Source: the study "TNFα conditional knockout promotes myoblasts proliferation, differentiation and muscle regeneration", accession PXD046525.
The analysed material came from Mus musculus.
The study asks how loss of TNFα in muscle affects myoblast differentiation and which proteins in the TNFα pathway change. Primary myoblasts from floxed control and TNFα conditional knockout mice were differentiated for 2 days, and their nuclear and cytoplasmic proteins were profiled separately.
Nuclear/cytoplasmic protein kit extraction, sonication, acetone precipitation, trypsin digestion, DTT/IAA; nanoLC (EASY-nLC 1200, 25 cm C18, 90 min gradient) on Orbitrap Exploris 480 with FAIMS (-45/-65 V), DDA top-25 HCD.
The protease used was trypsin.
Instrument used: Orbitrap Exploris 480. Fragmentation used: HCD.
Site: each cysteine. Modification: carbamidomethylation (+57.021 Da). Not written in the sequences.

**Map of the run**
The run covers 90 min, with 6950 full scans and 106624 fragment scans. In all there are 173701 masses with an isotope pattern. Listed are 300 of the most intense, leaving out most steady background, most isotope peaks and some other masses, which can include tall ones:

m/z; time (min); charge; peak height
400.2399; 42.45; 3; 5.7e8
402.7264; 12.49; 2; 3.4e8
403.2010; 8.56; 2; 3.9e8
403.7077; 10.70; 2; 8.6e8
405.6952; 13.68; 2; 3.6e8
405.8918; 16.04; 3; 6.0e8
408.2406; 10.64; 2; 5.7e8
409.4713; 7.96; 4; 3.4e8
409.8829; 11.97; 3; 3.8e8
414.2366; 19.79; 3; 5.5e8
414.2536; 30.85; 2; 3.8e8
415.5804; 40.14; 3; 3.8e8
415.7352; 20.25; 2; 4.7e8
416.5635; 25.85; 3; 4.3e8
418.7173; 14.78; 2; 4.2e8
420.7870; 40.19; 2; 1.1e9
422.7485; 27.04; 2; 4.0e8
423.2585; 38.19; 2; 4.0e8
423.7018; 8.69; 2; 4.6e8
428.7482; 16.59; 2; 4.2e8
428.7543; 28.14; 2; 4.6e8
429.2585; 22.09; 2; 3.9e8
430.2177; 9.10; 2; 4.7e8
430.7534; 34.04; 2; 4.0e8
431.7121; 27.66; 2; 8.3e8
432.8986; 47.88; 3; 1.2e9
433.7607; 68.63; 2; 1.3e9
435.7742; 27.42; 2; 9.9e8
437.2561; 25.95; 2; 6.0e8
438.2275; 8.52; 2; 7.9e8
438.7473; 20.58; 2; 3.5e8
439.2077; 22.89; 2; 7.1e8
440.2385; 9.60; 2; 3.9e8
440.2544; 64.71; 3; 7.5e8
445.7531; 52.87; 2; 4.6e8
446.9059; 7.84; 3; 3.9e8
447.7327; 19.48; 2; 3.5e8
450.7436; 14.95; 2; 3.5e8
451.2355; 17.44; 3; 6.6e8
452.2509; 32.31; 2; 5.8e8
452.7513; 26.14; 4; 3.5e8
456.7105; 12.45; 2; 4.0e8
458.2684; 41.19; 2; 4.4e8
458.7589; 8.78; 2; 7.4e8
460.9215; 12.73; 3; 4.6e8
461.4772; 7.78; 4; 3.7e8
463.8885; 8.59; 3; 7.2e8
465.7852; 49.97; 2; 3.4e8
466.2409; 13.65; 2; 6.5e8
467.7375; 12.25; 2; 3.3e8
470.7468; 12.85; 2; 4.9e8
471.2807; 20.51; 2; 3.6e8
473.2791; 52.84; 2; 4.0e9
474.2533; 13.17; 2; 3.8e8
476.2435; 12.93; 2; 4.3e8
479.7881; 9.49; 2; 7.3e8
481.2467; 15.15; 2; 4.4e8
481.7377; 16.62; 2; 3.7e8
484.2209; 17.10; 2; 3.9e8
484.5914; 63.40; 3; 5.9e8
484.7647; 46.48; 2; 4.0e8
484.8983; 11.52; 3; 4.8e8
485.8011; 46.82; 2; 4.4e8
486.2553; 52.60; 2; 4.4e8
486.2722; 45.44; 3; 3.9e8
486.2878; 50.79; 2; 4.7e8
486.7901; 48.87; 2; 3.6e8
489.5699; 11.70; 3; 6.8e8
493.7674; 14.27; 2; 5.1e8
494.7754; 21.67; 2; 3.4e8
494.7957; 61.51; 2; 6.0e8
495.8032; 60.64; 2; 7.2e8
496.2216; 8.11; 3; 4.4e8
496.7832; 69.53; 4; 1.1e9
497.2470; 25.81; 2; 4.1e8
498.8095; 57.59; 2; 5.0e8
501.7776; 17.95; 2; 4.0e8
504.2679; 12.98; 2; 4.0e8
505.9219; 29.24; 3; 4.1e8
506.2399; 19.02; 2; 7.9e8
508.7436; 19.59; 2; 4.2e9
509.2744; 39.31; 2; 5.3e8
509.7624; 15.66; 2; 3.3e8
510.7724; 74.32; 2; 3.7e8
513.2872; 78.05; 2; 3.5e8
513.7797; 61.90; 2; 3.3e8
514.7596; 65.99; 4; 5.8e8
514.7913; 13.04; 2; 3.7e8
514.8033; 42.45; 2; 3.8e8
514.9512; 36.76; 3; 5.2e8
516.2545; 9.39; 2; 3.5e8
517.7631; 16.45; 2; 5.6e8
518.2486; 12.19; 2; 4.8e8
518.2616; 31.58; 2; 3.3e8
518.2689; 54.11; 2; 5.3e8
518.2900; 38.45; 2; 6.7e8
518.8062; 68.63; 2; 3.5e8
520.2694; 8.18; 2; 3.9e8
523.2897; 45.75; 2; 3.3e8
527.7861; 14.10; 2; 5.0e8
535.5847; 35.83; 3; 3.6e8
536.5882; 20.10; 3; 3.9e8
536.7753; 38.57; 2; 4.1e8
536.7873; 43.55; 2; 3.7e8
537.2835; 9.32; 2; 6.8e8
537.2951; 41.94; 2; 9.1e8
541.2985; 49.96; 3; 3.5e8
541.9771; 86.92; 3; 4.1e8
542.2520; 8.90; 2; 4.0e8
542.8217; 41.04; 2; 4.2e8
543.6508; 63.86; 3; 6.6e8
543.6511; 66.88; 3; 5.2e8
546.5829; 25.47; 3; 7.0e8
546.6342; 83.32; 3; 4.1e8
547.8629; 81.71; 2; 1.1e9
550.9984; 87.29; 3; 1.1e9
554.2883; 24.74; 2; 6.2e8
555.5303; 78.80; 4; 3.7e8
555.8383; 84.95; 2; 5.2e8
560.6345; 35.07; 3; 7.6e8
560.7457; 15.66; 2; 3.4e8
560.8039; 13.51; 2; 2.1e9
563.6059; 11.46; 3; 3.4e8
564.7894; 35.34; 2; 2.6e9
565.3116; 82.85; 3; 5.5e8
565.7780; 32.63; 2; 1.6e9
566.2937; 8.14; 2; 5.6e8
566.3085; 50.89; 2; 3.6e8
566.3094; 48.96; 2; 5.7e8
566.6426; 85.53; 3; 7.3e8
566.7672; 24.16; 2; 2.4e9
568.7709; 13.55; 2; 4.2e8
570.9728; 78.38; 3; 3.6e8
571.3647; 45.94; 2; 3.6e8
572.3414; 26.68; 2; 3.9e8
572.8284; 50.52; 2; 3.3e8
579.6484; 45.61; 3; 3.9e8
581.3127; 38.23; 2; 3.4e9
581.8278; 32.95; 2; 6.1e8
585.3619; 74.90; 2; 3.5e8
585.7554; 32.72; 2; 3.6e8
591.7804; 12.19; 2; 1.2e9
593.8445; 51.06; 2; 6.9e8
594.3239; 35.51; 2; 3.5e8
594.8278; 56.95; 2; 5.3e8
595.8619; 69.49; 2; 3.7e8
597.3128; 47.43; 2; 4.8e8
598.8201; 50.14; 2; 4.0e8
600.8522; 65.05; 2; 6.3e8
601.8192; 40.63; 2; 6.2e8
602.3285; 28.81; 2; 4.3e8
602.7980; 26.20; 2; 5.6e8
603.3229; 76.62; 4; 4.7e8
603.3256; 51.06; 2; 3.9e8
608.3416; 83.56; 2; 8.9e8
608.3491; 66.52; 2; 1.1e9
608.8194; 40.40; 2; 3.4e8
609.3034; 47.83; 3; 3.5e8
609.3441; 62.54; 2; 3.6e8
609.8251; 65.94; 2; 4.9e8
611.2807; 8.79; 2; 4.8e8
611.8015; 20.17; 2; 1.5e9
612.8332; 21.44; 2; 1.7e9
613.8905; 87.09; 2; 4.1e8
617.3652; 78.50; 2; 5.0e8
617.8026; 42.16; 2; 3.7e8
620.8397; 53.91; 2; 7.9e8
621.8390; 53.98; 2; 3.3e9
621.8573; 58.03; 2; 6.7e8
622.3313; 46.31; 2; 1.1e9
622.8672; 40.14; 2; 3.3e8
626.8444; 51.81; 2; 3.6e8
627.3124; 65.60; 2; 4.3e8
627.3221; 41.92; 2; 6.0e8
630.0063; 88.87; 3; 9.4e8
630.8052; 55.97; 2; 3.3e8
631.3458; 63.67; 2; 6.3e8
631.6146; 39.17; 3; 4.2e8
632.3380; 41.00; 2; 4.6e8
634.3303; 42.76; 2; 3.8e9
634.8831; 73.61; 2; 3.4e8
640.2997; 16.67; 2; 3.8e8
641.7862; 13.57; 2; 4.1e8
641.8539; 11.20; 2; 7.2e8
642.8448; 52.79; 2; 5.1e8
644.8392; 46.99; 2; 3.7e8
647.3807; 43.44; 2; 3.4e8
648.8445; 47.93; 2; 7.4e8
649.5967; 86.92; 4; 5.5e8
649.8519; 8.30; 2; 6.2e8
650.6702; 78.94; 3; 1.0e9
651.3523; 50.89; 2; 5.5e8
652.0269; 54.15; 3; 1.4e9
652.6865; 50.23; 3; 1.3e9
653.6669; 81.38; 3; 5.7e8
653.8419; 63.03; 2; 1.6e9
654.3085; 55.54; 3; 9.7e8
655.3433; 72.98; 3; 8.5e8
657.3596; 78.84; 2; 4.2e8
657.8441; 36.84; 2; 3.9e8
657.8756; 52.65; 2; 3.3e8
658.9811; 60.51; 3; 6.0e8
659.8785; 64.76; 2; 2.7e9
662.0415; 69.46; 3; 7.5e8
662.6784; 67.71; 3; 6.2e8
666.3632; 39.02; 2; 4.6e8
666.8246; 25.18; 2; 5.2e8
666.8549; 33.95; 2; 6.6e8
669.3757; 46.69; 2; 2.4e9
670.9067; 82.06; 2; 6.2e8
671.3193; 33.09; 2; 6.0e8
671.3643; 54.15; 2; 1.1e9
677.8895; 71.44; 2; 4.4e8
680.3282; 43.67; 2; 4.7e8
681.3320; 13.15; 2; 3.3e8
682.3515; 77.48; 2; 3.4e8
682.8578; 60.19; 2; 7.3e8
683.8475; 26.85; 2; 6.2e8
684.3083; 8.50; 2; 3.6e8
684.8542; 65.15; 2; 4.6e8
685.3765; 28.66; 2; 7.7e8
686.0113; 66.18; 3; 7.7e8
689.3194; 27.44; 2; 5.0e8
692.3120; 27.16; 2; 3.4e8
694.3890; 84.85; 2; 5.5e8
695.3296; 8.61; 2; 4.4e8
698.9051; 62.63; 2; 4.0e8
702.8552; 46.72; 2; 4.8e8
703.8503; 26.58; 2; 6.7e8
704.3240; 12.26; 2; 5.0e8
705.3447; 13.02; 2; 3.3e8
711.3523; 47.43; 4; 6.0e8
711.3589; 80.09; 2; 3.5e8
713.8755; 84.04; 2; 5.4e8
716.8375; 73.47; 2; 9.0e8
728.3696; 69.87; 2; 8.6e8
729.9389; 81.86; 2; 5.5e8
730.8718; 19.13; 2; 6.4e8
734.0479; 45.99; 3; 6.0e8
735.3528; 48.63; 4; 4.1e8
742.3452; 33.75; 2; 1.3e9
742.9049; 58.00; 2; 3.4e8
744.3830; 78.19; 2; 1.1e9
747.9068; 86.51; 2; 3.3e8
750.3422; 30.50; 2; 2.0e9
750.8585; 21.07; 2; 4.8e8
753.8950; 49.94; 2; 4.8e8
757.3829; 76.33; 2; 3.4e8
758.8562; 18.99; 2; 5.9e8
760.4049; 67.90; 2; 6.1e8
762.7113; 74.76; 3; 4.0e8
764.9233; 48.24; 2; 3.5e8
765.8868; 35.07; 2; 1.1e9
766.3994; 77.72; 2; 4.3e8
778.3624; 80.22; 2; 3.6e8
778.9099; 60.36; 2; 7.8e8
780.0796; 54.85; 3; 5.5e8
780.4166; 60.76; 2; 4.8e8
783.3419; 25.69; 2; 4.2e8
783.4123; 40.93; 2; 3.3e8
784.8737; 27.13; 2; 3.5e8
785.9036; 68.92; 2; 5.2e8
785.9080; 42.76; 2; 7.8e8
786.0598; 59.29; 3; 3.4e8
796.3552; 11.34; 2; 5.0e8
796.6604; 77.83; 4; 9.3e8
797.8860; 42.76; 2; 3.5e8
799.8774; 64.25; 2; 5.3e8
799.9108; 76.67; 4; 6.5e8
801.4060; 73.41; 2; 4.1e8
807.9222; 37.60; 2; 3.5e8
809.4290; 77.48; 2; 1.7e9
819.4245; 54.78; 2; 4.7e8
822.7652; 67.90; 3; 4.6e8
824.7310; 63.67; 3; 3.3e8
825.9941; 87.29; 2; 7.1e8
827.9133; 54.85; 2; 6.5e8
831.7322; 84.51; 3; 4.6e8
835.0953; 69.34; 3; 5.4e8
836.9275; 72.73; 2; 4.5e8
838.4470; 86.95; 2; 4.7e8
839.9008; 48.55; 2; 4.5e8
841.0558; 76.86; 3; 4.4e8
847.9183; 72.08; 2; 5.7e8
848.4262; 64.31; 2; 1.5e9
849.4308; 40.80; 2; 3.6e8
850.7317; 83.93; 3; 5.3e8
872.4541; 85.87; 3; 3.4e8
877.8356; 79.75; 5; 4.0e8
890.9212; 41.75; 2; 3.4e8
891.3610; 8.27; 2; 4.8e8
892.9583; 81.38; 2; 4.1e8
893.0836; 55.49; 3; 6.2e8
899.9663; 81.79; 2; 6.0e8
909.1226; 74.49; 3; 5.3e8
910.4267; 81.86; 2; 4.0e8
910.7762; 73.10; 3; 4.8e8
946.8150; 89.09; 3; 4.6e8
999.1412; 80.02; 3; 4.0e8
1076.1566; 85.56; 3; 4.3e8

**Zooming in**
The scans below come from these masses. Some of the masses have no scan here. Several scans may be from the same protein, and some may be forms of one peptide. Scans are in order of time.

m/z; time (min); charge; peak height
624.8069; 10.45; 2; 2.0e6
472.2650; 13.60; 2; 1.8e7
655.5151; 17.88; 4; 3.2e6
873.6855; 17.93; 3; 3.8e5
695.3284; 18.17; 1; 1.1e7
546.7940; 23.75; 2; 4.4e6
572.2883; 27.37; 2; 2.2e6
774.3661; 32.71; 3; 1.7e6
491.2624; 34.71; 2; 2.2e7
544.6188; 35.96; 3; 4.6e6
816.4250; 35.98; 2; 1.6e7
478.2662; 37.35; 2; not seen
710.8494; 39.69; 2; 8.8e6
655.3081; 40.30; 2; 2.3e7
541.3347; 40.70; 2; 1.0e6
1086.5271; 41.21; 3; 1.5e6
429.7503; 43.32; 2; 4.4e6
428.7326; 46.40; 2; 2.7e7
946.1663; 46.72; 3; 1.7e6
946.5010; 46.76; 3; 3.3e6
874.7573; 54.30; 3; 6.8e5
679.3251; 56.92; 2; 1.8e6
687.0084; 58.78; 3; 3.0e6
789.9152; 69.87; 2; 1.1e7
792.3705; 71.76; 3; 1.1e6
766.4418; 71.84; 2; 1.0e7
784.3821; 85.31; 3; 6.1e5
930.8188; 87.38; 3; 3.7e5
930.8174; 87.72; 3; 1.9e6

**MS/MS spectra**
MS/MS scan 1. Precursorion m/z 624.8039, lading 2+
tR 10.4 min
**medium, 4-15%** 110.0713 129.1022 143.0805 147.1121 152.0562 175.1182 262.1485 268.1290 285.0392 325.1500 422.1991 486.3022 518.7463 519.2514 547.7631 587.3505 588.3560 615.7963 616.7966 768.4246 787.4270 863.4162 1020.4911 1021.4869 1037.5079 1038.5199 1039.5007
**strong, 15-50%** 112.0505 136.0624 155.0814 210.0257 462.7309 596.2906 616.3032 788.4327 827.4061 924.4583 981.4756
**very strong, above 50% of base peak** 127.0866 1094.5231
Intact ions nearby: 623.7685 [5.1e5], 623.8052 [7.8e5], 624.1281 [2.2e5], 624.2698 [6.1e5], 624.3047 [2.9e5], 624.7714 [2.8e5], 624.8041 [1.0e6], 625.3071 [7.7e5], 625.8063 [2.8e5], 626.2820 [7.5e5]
Match: GPP[+15.9949]GPPGPQGESR (90%)
From: Collagen alpha-1(XII) chain (Col12a1, Q60847)
Peak identities: 1094.5231 (y11), 127.0866 (a2), 155.0814 (b2), 462.7309 (y9++), 981.4756 (y10), 596.2906 (y12++), 827.4061 (y8), 924.4583 (y9), 547.7631 (y11++), 325.1500 (b4), 422.1991 (b5), 519.2514 (b6), 175.1182 (y1), 268.1290 (b3), 615.7963 (precursor-H2O++), 262.1485 (y2)

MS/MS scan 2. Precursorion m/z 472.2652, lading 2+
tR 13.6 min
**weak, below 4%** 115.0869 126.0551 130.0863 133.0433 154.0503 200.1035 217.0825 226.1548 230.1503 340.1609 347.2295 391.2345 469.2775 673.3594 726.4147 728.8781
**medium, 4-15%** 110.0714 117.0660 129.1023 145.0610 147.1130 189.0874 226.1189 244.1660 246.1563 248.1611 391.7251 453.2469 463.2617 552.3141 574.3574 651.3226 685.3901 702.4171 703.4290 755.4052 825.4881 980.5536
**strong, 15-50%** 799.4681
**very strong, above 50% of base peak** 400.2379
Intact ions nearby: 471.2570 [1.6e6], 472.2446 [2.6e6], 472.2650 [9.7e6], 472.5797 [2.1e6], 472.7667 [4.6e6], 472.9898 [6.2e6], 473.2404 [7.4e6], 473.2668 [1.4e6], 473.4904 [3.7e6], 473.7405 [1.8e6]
Match: GSPQNLVTK (99%)
From: Collagen alpha-1(XII) chain (Col12a1, Q60847)
Peak identities: 400.2379 (y7++), 799.4681 (y7), 702.4171 (y6), 574.3574 (y5), 117.0660 (a2), 129.1023 (y1-H2O), 248.1611 (y2), 145.0610 (b2), 147.1130 (y1), 391.7251 (y7-NH3++), 463.2617 (precursor-H2O++), 226.1189 (int PQ), 453.2469 (int PQNL), 552.3141 (int PQNLV), 685.3901 (y6-NH3), 130.0863 (y1-NH3), 340.1609 (int PQN), 347.2295 (y3), 230.1503 (y2-H2O), 391.2345 (y7-H2O++)

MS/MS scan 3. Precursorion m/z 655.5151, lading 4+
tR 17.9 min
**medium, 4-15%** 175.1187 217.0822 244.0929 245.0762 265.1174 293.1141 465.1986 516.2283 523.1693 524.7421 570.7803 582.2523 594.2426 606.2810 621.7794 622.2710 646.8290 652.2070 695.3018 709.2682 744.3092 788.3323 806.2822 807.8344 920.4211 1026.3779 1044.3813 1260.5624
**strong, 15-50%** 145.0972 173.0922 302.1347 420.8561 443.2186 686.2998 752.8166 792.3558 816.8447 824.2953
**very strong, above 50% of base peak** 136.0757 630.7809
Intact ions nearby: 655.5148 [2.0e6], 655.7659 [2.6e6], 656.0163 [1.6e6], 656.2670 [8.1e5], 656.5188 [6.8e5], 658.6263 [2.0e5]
Match: TAEYEDDYGADEPDQQHPDHMR (99%)
From: Collagen alpha-1(XII) chain (Col12a1, Q60847)
Peak identities: 136.0757 (immonium Y), 630.7809 (y10++), 816.8447 (y14++), 752.8166 (y12++), 824.2953 (b7), 443.2186 (y3), 686.2998 (y11-H2O++), 145.0972 (a2), 173.0922 (b2), 792.3558 (y6), 420.8561 (y10+++), 302.1347 (b3), 695.3018 (y11++), 245.0762 (int ED), 788.3323 (y13++), 582.2523 (y9++), 622.2710 (y10-NH3++), 523.1693 (int YEDD), 516.2283 (y8-NH3++), 244.0929 (int DQ), 175.1187 (y1), 524.7421 (y8++), 1044.3813 (b9), 807.8344 (y14-H2O++), 920.4211 (y7), 265.1174 (int EY-CO), 806.2822 (b7-H2O), 465.1986 (b4), 709.2682 (b6), 1026.3779 (b9-H2O), 594.2426 (b5), 744.3092 (y12-NH3++), 293.1141 (int EY), 217.0822 (int ED-CO), 1260.5624 (y10), 621.7794 (y10-H2O++)

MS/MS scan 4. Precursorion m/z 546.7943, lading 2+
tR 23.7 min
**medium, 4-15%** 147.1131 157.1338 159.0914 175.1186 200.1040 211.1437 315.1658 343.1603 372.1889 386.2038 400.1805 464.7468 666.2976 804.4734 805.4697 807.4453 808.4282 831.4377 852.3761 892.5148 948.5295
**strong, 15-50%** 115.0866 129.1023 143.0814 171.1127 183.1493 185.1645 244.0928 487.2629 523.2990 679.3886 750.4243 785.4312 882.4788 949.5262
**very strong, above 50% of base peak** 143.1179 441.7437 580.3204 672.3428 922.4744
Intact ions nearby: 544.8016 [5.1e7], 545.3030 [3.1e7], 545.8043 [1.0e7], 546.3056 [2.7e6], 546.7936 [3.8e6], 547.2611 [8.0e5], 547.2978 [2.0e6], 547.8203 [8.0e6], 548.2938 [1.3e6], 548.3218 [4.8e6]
Match: GIN[+0.9840]GAVGPPGPR (99%)
From: Collagen alpha-1(XII) chain (Col12a1, Q60847)
Peak identities: 580.3204 (y6), 922.4744 (y10), 143.1179 (a2), 679.3886 (y7), 523.2990 (y5), 244.0928 (int N[+0.9840]GA), 171.1127 (b2), 750.4243 (y8), 807.4453 (y9), 343.1603 (b4), 315.1658 (a4), 175.1186 (y1)

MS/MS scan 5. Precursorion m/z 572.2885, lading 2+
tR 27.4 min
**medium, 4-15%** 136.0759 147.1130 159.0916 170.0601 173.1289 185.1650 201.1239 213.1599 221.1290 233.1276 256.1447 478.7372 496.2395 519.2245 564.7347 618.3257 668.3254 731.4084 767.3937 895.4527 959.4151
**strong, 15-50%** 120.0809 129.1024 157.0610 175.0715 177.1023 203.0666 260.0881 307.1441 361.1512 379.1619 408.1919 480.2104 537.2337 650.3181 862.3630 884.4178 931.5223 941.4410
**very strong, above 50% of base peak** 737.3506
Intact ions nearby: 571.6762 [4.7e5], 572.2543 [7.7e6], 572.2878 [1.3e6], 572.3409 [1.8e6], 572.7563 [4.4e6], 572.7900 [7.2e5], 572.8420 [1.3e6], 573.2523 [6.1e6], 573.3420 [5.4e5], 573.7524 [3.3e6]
Match: FTQVTAN[+0.9840]SFK (85%); another sequence or form (15%)
From: Collagen alpha-1(XII) chain (Col12a1, Q60847)
Peak identities: 120.0809 (immonium F), 650.3181 (y6-H2O), 129.1024 (y1-H2O), 668.3254 (y6), 147.1130 (y1), 767.3937 (y7), 221.1290 (a2), 895.4527 (y8), 496.2395 (y4)

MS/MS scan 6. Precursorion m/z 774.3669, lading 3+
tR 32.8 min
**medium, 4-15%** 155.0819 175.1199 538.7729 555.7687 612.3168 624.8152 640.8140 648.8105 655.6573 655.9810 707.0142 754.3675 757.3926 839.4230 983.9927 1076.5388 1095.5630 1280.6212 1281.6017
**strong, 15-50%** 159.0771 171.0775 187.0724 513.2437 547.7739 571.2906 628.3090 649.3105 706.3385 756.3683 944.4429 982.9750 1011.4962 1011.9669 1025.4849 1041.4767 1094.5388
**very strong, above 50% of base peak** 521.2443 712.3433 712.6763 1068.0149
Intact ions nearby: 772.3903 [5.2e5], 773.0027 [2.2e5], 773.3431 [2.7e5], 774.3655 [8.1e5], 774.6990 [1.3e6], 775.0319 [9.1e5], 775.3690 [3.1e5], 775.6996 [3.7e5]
Match: GEP[+15.9949]GPGGRPGFPGTPGMQGPP[+15.9949]GER (35%); another sequence or form (65%)
From: Collagen alpha-1(XII) chain (Col12a1, Q60847), if the peptide is right
Peak identities: 521.2443 (y10++), 712.6763 (y22+++ M+1), 712.3433 (y22+++), 1068.0149 (y22++), 1041.4767 (y10), 982.9750 (y20++), 628.3090 (y6), 706.3385 (b8-H2O), 513.2437 (b11++), 756.3683 (y7), 1025.4849 (b11), 1011.4962 (y21++), 944.4429 (y9), 571.2906 (y5), 649.3105 (y13++ M+1), 159.0771 (a2), 171.0775 (int P[+15.9949]G), 187.0724 (b2), 175.1199 (y1), 648.8105 (y13++), 1280.6212 (b14), 155.0819 (int GP), 640.8140 (b14++)

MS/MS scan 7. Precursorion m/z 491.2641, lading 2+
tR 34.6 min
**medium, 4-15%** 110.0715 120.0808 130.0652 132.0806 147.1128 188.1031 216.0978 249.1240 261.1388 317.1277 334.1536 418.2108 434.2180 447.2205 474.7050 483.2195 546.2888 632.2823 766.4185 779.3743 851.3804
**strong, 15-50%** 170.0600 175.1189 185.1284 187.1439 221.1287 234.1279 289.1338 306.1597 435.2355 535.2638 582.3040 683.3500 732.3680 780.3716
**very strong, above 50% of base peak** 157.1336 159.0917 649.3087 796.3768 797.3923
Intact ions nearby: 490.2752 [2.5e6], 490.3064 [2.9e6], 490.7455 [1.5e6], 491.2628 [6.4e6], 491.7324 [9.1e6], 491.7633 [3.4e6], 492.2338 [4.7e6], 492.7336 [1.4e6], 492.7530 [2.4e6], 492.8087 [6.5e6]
Match: AINTFPYR (99%)
From: Collagen alpha-1(XII) chain (Col12a1, Q60847)
Peak identities: 797.3923 (y6), 157.1336 (a2), 435.2355 (y3), 582.3040 (y4), 683.3500 (y5), 185.1284 (b2), 780.3716 (y6-NH3), 175.1189 (y1), 120.0808 (immonium F), 418.2108 (y3-NH3)

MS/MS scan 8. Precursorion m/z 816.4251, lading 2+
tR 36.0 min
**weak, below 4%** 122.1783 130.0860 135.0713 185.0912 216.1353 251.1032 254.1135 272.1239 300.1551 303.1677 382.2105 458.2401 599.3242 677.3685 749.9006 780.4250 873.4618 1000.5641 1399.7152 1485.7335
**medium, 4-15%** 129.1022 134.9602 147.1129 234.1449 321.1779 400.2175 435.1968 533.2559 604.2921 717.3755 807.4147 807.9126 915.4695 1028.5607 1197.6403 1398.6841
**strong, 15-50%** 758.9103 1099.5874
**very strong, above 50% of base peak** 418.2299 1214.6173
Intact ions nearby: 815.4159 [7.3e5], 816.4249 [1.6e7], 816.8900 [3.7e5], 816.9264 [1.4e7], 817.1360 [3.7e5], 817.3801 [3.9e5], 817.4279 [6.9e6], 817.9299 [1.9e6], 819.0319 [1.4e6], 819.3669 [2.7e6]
Match: DYRPQVGVIADPSSK (99%)
From: Collagen alpha-1(XII) chain (Col12a1, Q60847)
Peak identities: 418.2299 (y4), 1214.6173 (b11), 758.9103 (y14++), 1099.5874 (b10), 234.1449 (y2), 807.9126 (precursor-NH3++), 915.4695 (b8), 1028.5607 (b9), 400.2175 (y4-H2O), 807.4147 (precursor-H2O++), 1197.6403 (y12), 435.1968 (b3), 147.1129 (y1), 129.1022 (y1-H2O), 604.2921 (y6), 1398.6841 (b13), 321.1779 (y3), 717.3755 (y7), 533.2559 (y5), 1485.7335 (b14), 216.1353 (y2-H2O), 873.4618 (y9), 130.0860 (y1-NH3), 303.1677 (y3-H2O), 254.1135 (int PSS-H2O), 272.1239 (int PSS), 749.9006 (y14-H2O++), 458.2401 (b8++), 251.1032 (a2), 382.2105 (int PQVG), 300.1551 (int IAD), 677.3685 (y13++), 599.3242 (y12++), 185.0912 (int PS)

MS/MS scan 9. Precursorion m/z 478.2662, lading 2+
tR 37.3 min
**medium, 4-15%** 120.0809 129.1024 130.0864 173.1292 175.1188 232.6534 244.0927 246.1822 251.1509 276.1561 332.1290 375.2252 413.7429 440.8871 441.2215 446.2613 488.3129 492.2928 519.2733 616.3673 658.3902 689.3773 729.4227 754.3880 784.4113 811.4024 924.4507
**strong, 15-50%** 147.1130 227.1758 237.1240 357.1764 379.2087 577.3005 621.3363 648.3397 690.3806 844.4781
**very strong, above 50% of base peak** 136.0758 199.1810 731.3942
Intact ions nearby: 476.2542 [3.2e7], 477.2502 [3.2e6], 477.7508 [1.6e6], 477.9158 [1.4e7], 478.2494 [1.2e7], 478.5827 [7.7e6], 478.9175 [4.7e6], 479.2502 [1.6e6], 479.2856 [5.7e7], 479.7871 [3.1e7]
Match: EAPELQIR (50%); another sequence or form (50%)
From: Trafficking protein particle complex 8 (Trappc8, A0A286YCX6), if the peptide is right
Peak identities: 413.7429 (y7++), 175.1188 (y1), 658.3902 (y5)

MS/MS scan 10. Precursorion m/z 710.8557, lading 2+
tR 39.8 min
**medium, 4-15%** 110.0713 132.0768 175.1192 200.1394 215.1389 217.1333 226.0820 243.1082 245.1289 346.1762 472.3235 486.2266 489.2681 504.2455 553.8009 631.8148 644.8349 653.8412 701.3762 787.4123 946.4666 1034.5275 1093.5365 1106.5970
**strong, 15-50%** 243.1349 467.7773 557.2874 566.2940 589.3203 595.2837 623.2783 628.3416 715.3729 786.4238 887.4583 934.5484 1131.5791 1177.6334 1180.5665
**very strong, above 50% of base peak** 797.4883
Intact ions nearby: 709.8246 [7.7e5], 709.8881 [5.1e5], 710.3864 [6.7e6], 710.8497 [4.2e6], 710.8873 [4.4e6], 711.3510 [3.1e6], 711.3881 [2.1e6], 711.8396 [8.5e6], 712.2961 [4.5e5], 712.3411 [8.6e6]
Match: SAMPFTASPAPSTR (90%)
From: PDZ and LIM domain protein 1 (Pdlim1, O70400)
Peak identities: 1131.5791 (y11), 628.3416 (y6), 887.4583 (y9), 715.3729 (y7), 566.2940 (y11++), 557.2874 (y11-H2O++), 1034.5275 (y10), 175.1192 (y1), 346.1762 (y3-NH3), 504.2455 (int PFTAS), 631.8148 (y12++)
Probable co-eluting peptide: LEAGDHPVELLAR, charge 2, m/z 710.38; its peaks: 243.1349 (b2), 472.3235 (y4), 623.2783 (b6), 797.4883 (y7), 934.5484 (y8), 1106.5970 (y10), 1177.6334 (y11)

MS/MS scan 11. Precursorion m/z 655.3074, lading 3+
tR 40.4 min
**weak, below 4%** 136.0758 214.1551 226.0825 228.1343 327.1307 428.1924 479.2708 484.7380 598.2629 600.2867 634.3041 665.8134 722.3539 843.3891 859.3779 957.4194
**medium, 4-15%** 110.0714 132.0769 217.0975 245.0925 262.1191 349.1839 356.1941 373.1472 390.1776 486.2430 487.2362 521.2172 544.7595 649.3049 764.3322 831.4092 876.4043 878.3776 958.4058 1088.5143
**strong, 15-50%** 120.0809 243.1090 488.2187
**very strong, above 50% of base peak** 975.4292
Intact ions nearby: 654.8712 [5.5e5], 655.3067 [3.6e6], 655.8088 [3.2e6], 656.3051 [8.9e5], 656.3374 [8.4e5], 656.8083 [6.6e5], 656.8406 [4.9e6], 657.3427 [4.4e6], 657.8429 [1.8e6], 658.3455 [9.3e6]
Match: FNQMLNQIPNDYHSSR (99%)
From: Collagen alpha-1(XII) chain (Col12a1, Q60847)
Peak identities: 975.4292 (y8), 488.2187 (y8++), 120.0809 (immonium F), 243.1090 (int NQ), 356.1941 (int LNQ), 262.1191 (b2), 390.1776 (b3), 649.3049 (y5), 1088.5143 (y9), 878.3776 (y7), 487.2362 (int NQML), 110.0714 (immonium H), 373.1472 (b3-NH3), 876.4043 (b7), 958.4058 (y8-NH3), 486.2430 (y4), 245.0925 (b2-NH3), 544.7595 (y9++), 521.2172 (b4), 349.1839 (y3), 764.3322 (y6), 859.3779 (b7-NH3), 722.3539 (y12++), 634.3041 (b5), 228.1343 (int LN), 957.4194 (y8-H2O), 665.8134 (y11++), 136.0758 (immonium Y), 327.1307 (int PND)

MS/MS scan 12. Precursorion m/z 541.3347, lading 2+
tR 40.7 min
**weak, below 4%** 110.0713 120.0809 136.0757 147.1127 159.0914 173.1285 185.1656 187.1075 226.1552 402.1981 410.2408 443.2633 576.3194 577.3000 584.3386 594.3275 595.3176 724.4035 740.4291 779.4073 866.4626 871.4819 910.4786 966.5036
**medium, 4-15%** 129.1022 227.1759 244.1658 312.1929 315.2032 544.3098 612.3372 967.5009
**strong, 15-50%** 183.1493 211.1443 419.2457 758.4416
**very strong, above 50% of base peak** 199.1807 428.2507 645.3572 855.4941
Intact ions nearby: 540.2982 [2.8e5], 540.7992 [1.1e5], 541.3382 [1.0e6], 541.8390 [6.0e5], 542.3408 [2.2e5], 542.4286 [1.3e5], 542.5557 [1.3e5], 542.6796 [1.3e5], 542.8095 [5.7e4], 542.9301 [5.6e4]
Match: LIPLTTQAPK (99%)
From: Collagen alpha-1(XII) chain (Col12a1, Q60847)
Peak identities: 428.2507 (y8++), 855.4941 (y8), 645.3572 (y6), 199.1807 (a2), 183.1493 (int IP-CO), 758.4416 (y7), 419.2457 (y8-H2O++), 211.1443 (int IP), 244.1658 (y2), 227.1759 (b2), 612.3372 (int PLTTQA), 544.3098 (y5), 312.1929 (int PLT), 315.2032 (y3), 129.1022 (y1-H2O), 147.1127 (y1), 443.2633 (y4), 226.1552 (y2-H2O), 402.1981 (int TTQA), 740.4291 (y7-H2O)

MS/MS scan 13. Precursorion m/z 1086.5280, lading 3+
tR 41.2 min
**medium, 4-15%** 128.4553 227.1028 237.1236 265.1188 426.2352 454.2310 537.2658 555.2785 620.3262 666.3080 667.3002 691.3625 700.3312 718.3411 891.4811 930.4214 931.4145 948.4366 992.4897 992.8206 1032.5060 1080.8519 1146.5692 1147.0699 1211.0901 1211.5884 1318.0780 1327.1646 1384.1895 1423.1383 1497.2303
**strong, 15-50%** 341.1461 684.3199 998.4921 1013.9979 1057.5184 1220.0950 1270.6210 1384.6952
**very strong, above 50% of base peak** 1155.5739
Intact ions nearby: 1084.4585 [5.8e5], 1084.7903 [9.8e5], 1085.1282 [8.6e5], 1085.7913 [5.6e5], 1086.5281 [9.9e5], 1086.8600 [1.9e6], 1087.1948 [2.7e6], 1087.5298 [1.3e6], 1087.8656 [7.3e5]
Match: YTPENLTEPVSPSASHYGVEHATVAPTSSTK (90%)
From: Tyrosine-protein kinase Yes (Yes1, Q04736)
Peak identities: 1155.5739 (y23++), 998.4921 (y29+++), 1270.6210 (y25++), 1013.9979 (y20++), 1057.5184 (y21++), 1220.0950 (y24++), 684.3199 (int PENLTE), 1384.6952 (y27++ M+1), 341.1461 (int PEN), 620.3262 (y6), 1211.5884 (y12-NH3), 454.2310 (int PENL), 691.3625 (y7), 1080.8519 (precursor-NH3+++), 1327.1646 (y26++), 1497.2303 (y29++), 227.1028 (int PE), 237.1236 (a2), 948.4366 (b8), 1147.0699 (y23-NH3++), 555.2785 (int PENLT), 1211.0901 (y24-H2O++), 1384.1895 (y27++), 718.3411 (b6), 931.4145 (b8-NH3), 265.1188 (b2), 930.4214 (b8-H2O), 700.3312 (b6-H2O), 891.4811 (y9), 1146.5692 (y23-H2O++)

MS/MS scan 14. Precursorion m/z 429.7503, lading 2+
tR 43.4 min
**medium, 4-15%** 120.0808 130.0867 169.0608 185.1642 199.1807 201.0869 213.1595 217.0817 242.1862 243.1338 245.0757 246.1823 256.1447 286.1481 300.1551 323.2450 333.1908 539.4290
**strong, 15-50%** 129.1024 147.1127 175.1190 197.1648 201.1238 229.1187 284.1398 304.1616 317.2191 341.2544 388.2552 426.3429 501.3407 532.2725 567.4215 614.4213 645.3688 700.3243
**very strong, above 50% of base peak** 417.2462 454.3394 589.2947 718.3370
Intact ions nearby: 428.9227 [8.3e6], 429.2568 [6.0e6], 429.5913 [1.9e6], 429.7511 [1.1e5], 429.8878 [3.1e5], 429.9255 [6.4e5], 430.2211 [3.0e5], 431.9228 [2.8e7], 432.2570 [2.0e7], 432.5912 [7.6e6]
Match: EDLLAAVK (99%)
From: Collagen alpha-1(XII) chain (Col12a1, Q60847)
Peak identities: 388.2552 (y4), 501.3407 (y5), 129.1024 (y1-H2O), 147.1127 (y1), 614.4213 (y6), 317.2191 (y3), 246.1823 (y2), 130.0867 (y1-NH3), 217.0817 (a2), 245.0757 (b2)
Probable co-eluting peptide: KLVIIEGDLER, charge 3, m/z 428.92; its peaks: 175.1190 (y1), 242.1862 (b2), 304.1616 (y2), 341.2544 (b3), 417.2462 (y3), 454.3394 (b4), 532.2725 (y4), 567.4215 (b5), 589.2947 (y5), 718.3370 (y6)

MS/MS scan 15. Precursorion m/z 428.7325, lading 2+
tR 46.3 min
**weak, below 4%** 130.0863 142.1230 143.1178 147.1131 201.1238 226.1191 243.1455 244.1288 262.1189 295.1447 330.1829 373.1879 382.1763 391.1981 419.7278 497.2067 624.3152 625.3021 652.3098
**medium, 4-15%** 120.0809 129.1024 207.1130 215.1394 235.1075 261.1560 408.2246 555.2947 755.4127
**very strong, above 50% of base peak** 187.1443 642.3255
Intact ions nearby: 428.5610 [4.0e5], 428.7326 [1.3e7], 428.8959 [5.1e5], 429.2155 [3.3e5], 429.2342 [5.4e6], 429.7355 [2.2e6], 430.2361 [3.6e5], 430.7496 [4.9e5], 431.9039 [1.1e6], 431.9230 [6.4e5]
Match: TLSFFNK (99%)
From: Collagen alpha-1(XII) chain (Col12a1, Q60847)
Peak identities: 187.1443 (a2), 642.3255 (y5), 261.1560 (y2), 215.1394 (b2), 408.2246 (y3), 120.0809 (immonium F), 129.1024 (y1-H2O), 235.1075 (int SF), 207.1130 (int SF-CO), 555.2947 (y4), 755.4127 (y6), 147.1131 (y1), 244.1288 (y2-NH3), 382.1763 (int SFF), 391.1981 (y3-NH3), 262.1189 (int FN), 625.3021 (y5-NH3), 419.7278 (precursor-H2O++), 130.0863 (y1-NH3), 243.1455 (y2-H2O), 624.3152 (y5-H2O), 201.1238 (int LS), 295.1447 (int FF)

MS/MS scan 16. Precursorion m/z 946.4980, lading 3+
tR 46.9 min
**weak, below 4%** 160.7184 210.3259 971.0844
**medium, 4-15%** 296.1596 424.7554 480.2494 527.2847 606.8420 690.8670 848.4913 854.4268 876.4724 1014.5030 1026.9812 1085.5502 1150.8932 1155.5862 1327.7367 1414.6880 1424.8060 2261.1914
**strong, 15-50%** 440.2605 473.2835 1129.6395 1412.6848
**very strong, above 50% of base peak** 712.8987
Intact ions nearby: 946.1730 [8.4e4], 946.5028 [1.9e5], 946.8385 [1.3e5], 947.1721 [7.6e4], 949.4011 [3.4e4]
Match: EQTTVKPTEAPTEPPTPSPPPTIPPAR selected as M+1 (90%)
From: Collagen alpha-1(XII) chain (Col12a1, Q60847)
Peak identities: 712.8987 (y14++), 1412.6848 (b13), 440.2605 (y4), 1129.6395 (y11), 473.2835 (y9++), 1327.7367 (y13), 1085.5502 (b10), 1424.8060 (y14), 854.4268 (b16++), 296.1596 (int PPT), 848.4913 (y8), 1014.5030 (b9), 876.4724 (y17++), 480.2494 (int PPTPS), 2261.1914 (y22-NH3), 606.8420 (y12-H2O++), 424.7554 (y8++)

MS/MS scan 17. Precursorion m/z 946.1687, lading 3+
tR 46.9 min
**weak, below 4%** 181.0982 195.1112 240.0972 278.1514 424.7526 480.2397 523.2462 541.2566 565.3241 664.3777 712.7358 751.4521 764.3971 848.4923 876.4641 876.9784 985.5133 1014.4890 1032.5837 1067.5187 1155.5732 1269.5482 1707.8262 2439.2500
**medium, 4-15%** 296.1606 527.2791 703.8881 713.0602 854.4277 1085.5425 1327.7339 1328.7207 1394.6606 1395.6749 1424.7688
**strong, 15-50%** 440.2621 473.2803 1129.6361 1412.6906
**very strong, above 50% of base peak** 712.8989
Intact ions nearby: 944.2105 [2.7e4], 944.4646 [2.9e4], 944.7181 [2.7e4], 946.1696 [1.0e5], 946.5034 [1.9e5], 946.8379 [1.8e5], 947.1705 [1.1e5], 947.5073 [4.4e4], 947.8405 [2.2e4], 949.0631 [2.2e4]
Match: EQTTVKPTEAPTEPPTPSPPPTIPPAR (90%)
From: Collagen alpha-1(XII) chain (Col12a1, Q60847)
Peak identities: 712.8989 (y14++), 1412.6906 (b13), 1129.6361 (y11), 440.2621 (y4), 473.2803 (y9++), 296.1606 (int PPT), 1327.7339 (y13), 854.4277 (b16++), 1424.7688 (y14), 703.8881 (y14-H2O++), 1085.5425 (b10), 1395.6749 (b13-NH3), 1394.6606 (b13-H2O), 424.7526 (y8++), 565.3241 (y11++), 876.4641 (y17++), 848.4923 (y8), 751.4521 (y7), 240.0972 (b2-H2O), 541.2566 (b5-H2O), 1707.8262 (b16), 278.1514 (int PPT-H2O), 664.3777 (y13++), 195.1112 (int PP), 1032.5837 (y10)

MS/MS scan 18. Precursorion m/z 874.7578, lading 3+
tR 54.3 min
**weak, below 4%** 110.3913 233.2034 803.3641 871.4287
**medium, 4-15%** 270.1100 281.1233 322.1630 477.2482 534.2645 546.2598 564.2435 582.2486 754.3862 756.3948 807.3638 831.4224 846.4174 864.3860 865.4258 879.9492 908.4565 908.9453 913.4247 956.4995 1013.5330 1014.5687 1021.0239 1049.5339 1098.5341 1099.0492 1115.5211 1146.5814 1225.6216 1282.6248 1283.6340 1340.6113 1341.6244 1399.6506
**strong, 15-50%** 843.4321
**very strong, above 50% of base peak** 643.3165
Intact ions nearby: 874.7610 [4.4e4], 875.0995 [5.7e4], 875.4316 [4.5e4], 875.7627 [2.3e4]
Match: GDTGPPGPQGPPGPQGPN[+0.9840]GLSIPGEQGR (95%)
From: Collagen alpha-1(XII) chain (Col12a1, Q60847)
Peak identities: 643.3165 (y6), 843.4321 (y8), 322.1630 (y6++), 879.9492 (y18++), 1225.6216 (y12), 864.3860 (b10), 1283.6340 (y13 M+1), 1282.6248 (y13), 534.2645 (int PPGPQG), 756.3948 (y7), 270.1100 (int GPN[+0.9840]), 908.4565 (y19++), 1341.6244 (b15 M+1), 1340.6113 (b15), 1115.5211 (b13), 477.2482 (int PPGPQ), 1013.5330 (y10), 754.3862 (y15++), 582.2486 (b7), 956.4995 (y9), 1021.0239 (y21++), 831.4224 (y17++), 1146.5814 (y24++), 1049.5339 (y22++), 807.3638 (b9), 546.2598 (y5), 564.2435 (b7-H2O), 871.4287 (y18-NH3++)

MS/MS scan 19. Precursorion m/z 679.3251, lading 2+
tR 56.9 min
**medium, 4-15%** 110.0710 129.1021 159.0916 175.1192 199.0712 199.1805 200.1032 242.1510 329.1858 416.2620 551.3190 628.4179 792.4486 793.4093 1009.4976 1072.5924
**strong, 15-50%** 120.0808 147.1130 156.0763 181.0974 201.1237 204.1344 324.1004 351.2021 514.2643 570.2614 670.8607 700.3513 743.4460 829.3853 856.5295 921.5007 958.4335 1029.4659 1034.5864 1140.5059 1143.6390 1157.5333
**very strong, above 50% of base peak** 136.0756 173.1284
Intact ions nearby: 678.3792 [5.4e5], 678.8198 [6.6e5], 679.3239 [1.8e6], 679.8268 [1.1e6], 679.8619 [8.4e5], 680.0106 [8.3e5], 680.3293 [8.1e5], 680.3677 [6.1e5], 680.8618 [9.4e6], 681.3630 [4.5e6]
Match: SIQAEEWYFGK (99%)
From: Tyrosine-protein kinase Yes (Yes1, Q04736) (or a close relative)
Peak identities: 173.1284 (a2), 136.0756 (immonium Y), 1029.4659 (y8), 570.2614 (y9-H2O++), 201.1237 (b2), 120.0808 (immonium F), 204.1344 (y2), 351.2021 (y3), 1157.5333 (y9), 958.4335 (y7), 514.2643 (y4), 1140.5059 (y9-NH3), 147.1130 (y1), 829.3853 (y6), 700.3513 (y5), 129.1021 (y1-H2O), 329.1858 (b3), 159.0916 (immonium W), 200.1032 (int QA), 242.1510 (int IQ)

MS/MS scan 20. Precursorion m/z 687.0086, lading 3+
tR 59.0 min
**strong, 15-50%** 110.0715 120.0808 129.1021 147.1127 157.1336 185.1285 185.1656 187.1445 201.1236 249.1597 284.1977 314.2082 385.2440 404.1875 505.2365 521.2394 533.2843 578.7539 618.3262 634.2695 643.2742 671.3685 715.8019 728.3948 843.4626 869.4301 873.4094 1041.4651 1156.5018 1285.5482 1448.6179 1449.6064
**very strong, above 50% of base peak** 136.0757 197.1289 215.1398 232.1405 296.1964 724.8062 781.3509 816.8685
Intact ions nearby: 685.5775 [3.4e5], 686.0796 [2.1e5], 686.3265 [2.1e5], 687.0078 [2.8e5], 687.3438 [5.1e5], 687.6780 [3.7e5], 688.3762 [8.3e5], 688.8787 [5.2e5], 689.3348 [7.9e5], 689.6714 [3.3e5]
Match: ITVIAIYEDGDGGHLTGN[+0.9840]GR (99%)
From: Collagen alpha-1(XII) chain (Col12a1, Q60847)
Peak identities: 724.8062 (y14++), 816.8685 (y16++), 296.1964 (b3-H2O), 136.0757 (immonium Y), 197.1289 (b2-H2O), 232.1405 (y2), 781.3509 (y15++), 215.1398 (b2), 185.1285 (int IA), 869.4301 (y9), 187.1445 (a2), 1285.5482 (y13), 1156.5018 (y12), 873.4094 (y17++), 505.2365 (y5), 643.2742 (y13++), 578.7539 (y12++), 314.2082 (b3), 157.1336 (int IA-CO), 110.0715 (immonium H), 1448.6179 (y14), 284.1977 (int VIA), 521.2394 (y11++), 201.1236 (int TV), 385.2440 (int TVIA), 1041.4651 (y11), 715.8019 (y14-H2O++), 618.3262 (y6), 404.1875 (y4), 634.2695 (y13-H2O++)

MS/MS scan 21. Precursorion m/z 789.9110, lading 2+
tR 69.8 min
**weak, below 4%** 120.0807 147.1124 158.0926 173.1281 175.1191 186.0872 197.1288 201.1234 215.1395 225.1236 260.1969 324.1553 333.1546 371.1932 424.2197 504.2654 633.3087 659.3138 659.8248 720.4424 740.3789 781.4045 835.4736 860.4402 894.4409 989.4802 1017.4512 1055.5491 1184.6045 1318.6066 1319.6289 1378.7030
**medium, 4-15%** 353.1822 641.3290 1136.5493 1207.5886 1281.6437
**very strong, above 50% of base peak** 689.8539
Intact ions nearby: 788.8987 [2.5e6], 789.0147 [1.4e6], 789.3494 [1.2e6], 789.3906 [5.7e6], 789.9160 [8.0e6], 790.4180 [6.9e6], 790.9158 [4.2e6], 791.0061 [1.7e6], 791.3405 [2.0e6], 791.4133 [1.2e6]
Match: VTPPEGYDVVTVFR (99%)
From: PDZ and LIM domain protein 1 (Pdlim1, O70400)
Peak identities: 689.8539 (y12++), 641.3290 (y11++), 1281.6437 (y11), 120.0807 (immonium F), 1378.7030 (y12), 1055.5491 (y9), 1184.6045 (y10), 720.4424 (y6), 173.1281 (a2), 835.4736 (y7), 324.1553 (int PPE), 158.0926 (y1-NH3), 175.1191 (y1), 740.3789 (y13++), 201.1234 (b2), 781.4045 (precursor-NH3++)
Probable co-eluting peptide: ELQAFENIEDEIK, charge 2, m/z 789.39; its peaks: 147.1124 (y1), 260.1969 (y2), 371.1932 (b3), 504.2654 (y4), 633.3087 (y5), 860.4402 (y7), 989.4802 (y8), 1136.5493 (y9), 1207.5886 (y10)

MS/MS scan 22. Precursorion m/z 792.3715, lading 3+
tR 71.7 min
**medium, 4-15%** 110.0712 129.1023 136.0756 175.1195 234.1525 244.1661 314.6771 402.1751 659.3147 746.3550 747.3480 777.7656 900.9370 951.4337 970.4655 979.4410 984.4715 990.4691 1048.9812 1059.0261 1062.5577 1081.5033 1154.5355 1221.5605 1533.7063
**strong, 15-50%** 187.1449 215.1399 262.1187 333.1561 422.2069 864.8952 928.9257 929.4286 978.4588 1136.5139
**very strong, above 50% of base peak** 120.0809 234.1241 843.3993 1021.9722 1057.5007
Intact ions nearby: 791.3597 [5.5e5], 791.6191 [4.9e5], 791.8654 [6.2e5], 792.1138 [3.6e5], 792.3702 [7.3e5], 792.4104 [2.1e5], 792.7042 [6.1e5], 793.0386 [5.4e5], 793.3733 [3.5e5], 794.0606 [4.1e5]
Match: NFASVQGVSLESGSFPSYSAYR and a sodium ion in place of a proton (+21.982 Da), position not fixed by the fragments (90%)
From: Collagen alpha-1(XII) chain (Col12a1, Q60847)
Peak identities: 1057.5007 (y20++), 843.3993 (y7), 234.1241 (a2), 120.0809 (immonium F), 1021.9722 (y19++), 929.4286 (y17++ M+1), 262.1187 (b2), 422.2069 (y7++), 928.9257 (y17++), 864.8952 (y16++), 333.1561 (b3), 978.4588 (y18++), 746.3550 (y6), 1048.9812 (y20-NH3++), 990.4691 (y8), 175.1195 (y1), 1221.5605 (y11), 136.0756 (immonium Y), 659.3147 (y5), 1154.5355 (b11), 402.1751 (b4-H2O)

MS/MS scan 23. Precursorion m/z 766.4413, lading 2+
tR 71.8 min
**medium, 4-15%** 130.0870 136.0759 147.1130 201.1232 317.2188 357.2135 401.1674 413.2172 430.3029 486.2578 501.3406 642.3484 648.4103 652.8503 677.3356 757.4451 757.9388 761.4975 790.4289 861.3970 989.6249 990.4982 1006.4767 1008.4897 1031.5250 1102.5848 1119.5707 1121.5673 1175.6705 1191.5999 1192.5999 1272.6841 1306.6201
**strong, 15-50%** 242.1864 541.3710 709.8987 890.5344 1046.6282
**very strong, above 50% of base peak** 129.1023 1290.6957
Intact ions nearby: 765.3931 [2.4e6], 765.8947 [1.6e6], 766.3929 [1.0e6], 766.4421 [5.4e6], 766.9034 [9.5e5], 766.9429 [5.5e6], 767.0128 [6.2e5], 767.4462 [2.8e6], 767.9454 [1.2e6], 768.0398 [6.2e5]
Match: LKDEGVELFAIGIK (99%)
From: Collagen alpha-1(XII) chain (Col12a1, Q60847)
Peak identities: 129.1023 (y1-H2O), 1290.6957 (y12), 709.8987 (y13++), 1046.6282 (y10), 890.5344 (y8), 242.1864 (b2), 317.2188 (y3), 147.1130 (y1), 1175.6705 (y11), 401.1674 (int DEGV), 357.2135 (b3), 648.4103 (y6), 430.3029 (y4), 1272.6841 (b12), 501.3406 (y5), 642.3484 (b6), 761.4975 (y7), 1102.5848 (b10), 486.2578 (b4), 130.0870 (y1-NH3)

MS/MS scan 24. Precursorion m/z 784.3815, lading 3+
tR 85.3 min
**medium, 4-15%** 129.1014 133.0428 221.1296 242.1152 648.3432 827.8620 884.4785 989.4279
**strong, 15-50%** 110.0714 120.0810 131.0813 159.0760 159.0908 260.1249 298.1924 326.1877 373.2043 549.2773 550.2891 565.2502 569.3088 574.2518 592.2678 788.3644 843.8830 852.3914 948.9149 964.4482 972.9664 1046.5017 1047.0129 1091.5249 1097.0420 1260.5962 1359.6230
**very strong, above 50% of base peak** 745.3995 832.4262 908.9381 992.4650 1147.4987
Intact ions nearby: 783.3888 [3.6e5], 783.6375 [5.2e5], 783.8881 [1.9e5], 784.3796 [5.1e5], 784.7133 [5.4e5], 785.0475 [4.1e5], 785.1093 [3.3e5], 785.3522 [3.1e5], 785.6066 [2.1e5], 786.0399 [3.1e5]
Match: SATFQIQSFDIVCSPVWTSR + a sodium ion in place of a proton (+21.982 Da) (site open) (90%)
From: Collagen alpha-1(XII) chain (Col12a1, Q60847)
Peak identities: 992.4650 (y8), 745.3995 (y6), 908.9381 (y15++), 1147.4987 (b10), 832.4262 (y7), 120.0810 (immonium F), 852.3914 (y14++), 972.9664 (y16++), 1097.0420 (y18++), 1091.5249 (y9), 1046.5017 (y17++), 1260.5962 (b11), 549.2773 (y4), 159.0760 (b2), 131.0813 (a2), 373.2043 (y6++), 843.8830 (y14-NH3++), 788.3644 (y13++), 260.1249 (b3), 964.4482 (y16-NH3++), 159.0908 (immonium W), 242.1152 (b3-H2O), 133.0428 (immonium C(cam)), 648.3432 (b6)

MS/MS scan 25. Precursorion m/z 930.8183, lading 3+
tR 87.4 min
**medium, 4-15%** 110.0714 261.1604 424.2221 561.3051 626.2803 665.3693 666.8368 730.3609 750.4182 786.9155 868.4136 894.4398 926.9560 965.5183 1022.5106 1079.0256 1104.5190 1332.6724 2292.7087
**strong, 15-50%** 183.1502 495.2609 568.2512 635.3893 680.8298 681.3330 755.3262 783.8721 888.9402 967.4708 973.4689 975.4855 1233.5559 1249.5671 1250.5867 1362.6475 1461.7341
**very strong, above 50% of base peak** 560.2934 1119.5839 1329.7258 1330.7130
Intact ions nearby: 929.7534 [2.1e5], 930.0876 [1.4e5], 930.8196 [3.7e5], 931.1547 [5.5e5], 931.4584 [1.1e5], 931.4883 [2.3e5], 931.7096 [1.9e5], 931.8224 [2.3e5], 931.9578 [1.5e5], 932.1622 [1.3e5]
Match: LFYAPTSGGPEELVPIPGNTN[+0.9840]YAILR (90%)
From: Collagen alpha-1(XII) chain (Col12a1, Q60847)
Peak identities: 1329.7258 (y12), 560.2934 (y10++), 1119.5839 (y10), 635.3893 (y5), 973.4689 (b10-H2O), 1249.5671 (b12), 495.2609 (b4), 1461.7341 (b14), 1362.6475 (b13), 665.3693 (y12++), 261.1604 (b2), 424.2221 (b3), 894.4398 (b9), 965.5183 (y8), 750.4182 (y6)

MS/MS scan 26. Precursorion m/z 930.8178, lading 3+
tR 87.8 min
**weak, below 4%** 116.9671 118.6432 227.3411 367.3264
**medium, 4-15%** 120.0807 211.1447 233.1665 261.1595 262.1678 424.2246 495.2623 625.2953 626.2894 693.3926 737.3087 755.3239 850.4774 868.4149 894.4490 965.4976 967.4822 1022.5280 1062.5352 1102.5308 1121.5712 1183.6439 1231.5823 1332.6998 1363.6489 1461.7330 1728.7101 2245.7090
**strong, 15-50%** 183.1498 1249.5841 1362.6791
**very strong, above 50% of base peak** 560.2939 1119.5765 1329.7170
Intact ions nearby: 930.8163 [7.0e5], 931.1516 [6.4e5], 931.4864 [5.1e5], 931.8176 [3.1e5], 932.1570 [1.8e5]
The same precursor as scan 25 and at about the same time. A modification may sit on another residue here, which would move the fragments between the two sites. Recurring here: that scan's b4, b9, b12, b14, y8, y10, y10++ and y12.
Match: LFYAPTSGGPEELVPIPGN[+0.9840]TNYAILR (90%)
From: Collagen alpha-1(XII) chain (Col12a1, Q60847)
Peak identities: 560.2939 (y10++), 1329.7170 (y12), 1119.5765 (y10), 183.1498 (int PI-CO), 1249.5841 (b12), 1362.6791 (b13), 261.1595 (b2), 850.4774 (y7), 965.4976 (y8), 424.2246 (b3), 495.2623 (b4), 1461.7330 (b14), 211.1447 (int PI), 1022.5280 (y9), 233.1665 (a2), 120.0807 (immonium F), 1231.5823 (b12-H2O), 1102.5308 (b11-H2O), 894.4490 (b9)

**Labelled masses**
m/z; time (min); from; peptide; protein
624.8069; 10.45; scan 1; GPP[+15.9949]GPPGPQGESR; Col12a1
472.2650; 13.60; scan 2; GSPQNLVTK; Col12a1
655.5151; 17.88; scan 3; TAEYEDDYGADEPDQQHPDHMR; Col12a1
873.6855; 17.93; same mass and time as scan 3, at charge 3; TAEYEDDYGADEPDQQHPDHMR; Col12a1
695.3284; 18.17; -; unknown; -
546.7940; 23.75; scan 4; GIN[+0.9840]GAVGPPGPR; Col12a1
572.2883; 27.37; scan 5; FTQVTAN[+0.9840]SFK; Col12a1
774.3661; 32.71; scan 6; GEP[+15.9949]GPGGRPGFPGTPGMQGPP[+15.9949]GER (only a guess); Col12a1, if the peptide is right
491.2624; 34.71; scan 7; AINTFPYR; Col12a1
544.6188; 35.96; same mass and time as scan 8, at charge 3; DYRPQVGVIADPSSK; Col12a1
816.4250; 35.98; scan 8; DYRPQVGVIADPSSK; Col12a1
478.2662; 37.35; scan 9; EAPELQIR (only a guess); Trappc8, if the peptide is right
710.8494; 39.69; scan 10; SAMPFTASPAPSTR; Pdlim1
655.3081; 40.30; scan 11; FNQMLNQIPNDYHSSR; Col12a1
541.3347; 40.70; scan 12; LIPLTTQAPK; Col12a1
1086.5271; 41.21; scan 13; YTPENLTEPVSPSASHYGVEHATVAPTSSTK; Yes1
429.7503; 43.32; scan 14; EDLLAAVK; Col12a1
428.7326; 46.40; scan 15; TLSFFNK; Col12a1
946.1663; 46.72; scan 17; EQTTVKPTEAPTEPPTPSPPPTIPPAR; Col12a1
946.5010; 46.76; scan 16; EQTTVKPTEAPTEPPTPSPPPTIPPAR selected as M+1; Col12a1
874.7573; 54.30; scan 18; GDTGPPGPQGPPGPQGPN[+0.9840]GLSIPGEQGR; Col12a1
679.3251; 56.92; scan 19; SIQAEEWYFGK; Yes1 (or a close relative)
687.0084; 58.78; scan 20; ITVIAIYEDGDGGHLTGN[+0.9840]GR; Col12a1
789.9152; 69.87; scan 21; VTPPEGYDVVTVFR; Pdlim1
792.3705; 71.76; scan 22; NFASVQGVSLESGSFPSYSAYR with a sodium ion in place of a proton (+21.982 Da); the site is not settled; Col12a1
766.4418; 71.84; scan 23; LKDEGVELFAIGIK; Col12a1
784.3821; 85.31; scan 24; SATFQIQSFDIVCSPVWTSR with a sodium ion in place of a proton (+21.982 Da) (unlocalised); Col12a1
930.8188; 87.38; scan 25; LFYAPTSGGPEELVPIPGNTN[+0.9840]YAILR; Col12a1
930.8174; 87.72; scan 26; LFYAPTSGGPEELVPIPGN[+0.9840]TNYAILR; Col12a1

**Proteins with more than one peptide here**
- Scans 1, 2, 3, 4, 5, 7, 8, 11, 12, 14, 15, 16, 17, 18, 20, 22, 23, 24, 25 and 26: 18 peptides of Collagen alpha-1(XII) chain (Col12a1, Q60847). These scans cover residues 201-208, 506-513, 640-649, 906-914, 1323-1336, 1746-1755, 1878-1903, 2095-2114, 2290-2316, 2535-2556, 2605-2626, 2700-2719, 2770-2809, 2925-2940, 3000-3012 and 3088-3109 of its 3120 residues. Scan 6 may belong here too.
- Scans 10 and 21: 2 peptides of PDZ and LIM domain protein 1 (Pdlim1, O70400). These scans cover residues 123-136 and 313-326 of its 327 residues.
- Scans 13 and 19: 2 peptides of Tyrosine-protein kinase Yes (Yes1, Q04736). These scans cover residues 16-46 and 150-160 of its 541 residues. 1 of the peptides could also come from a close relative.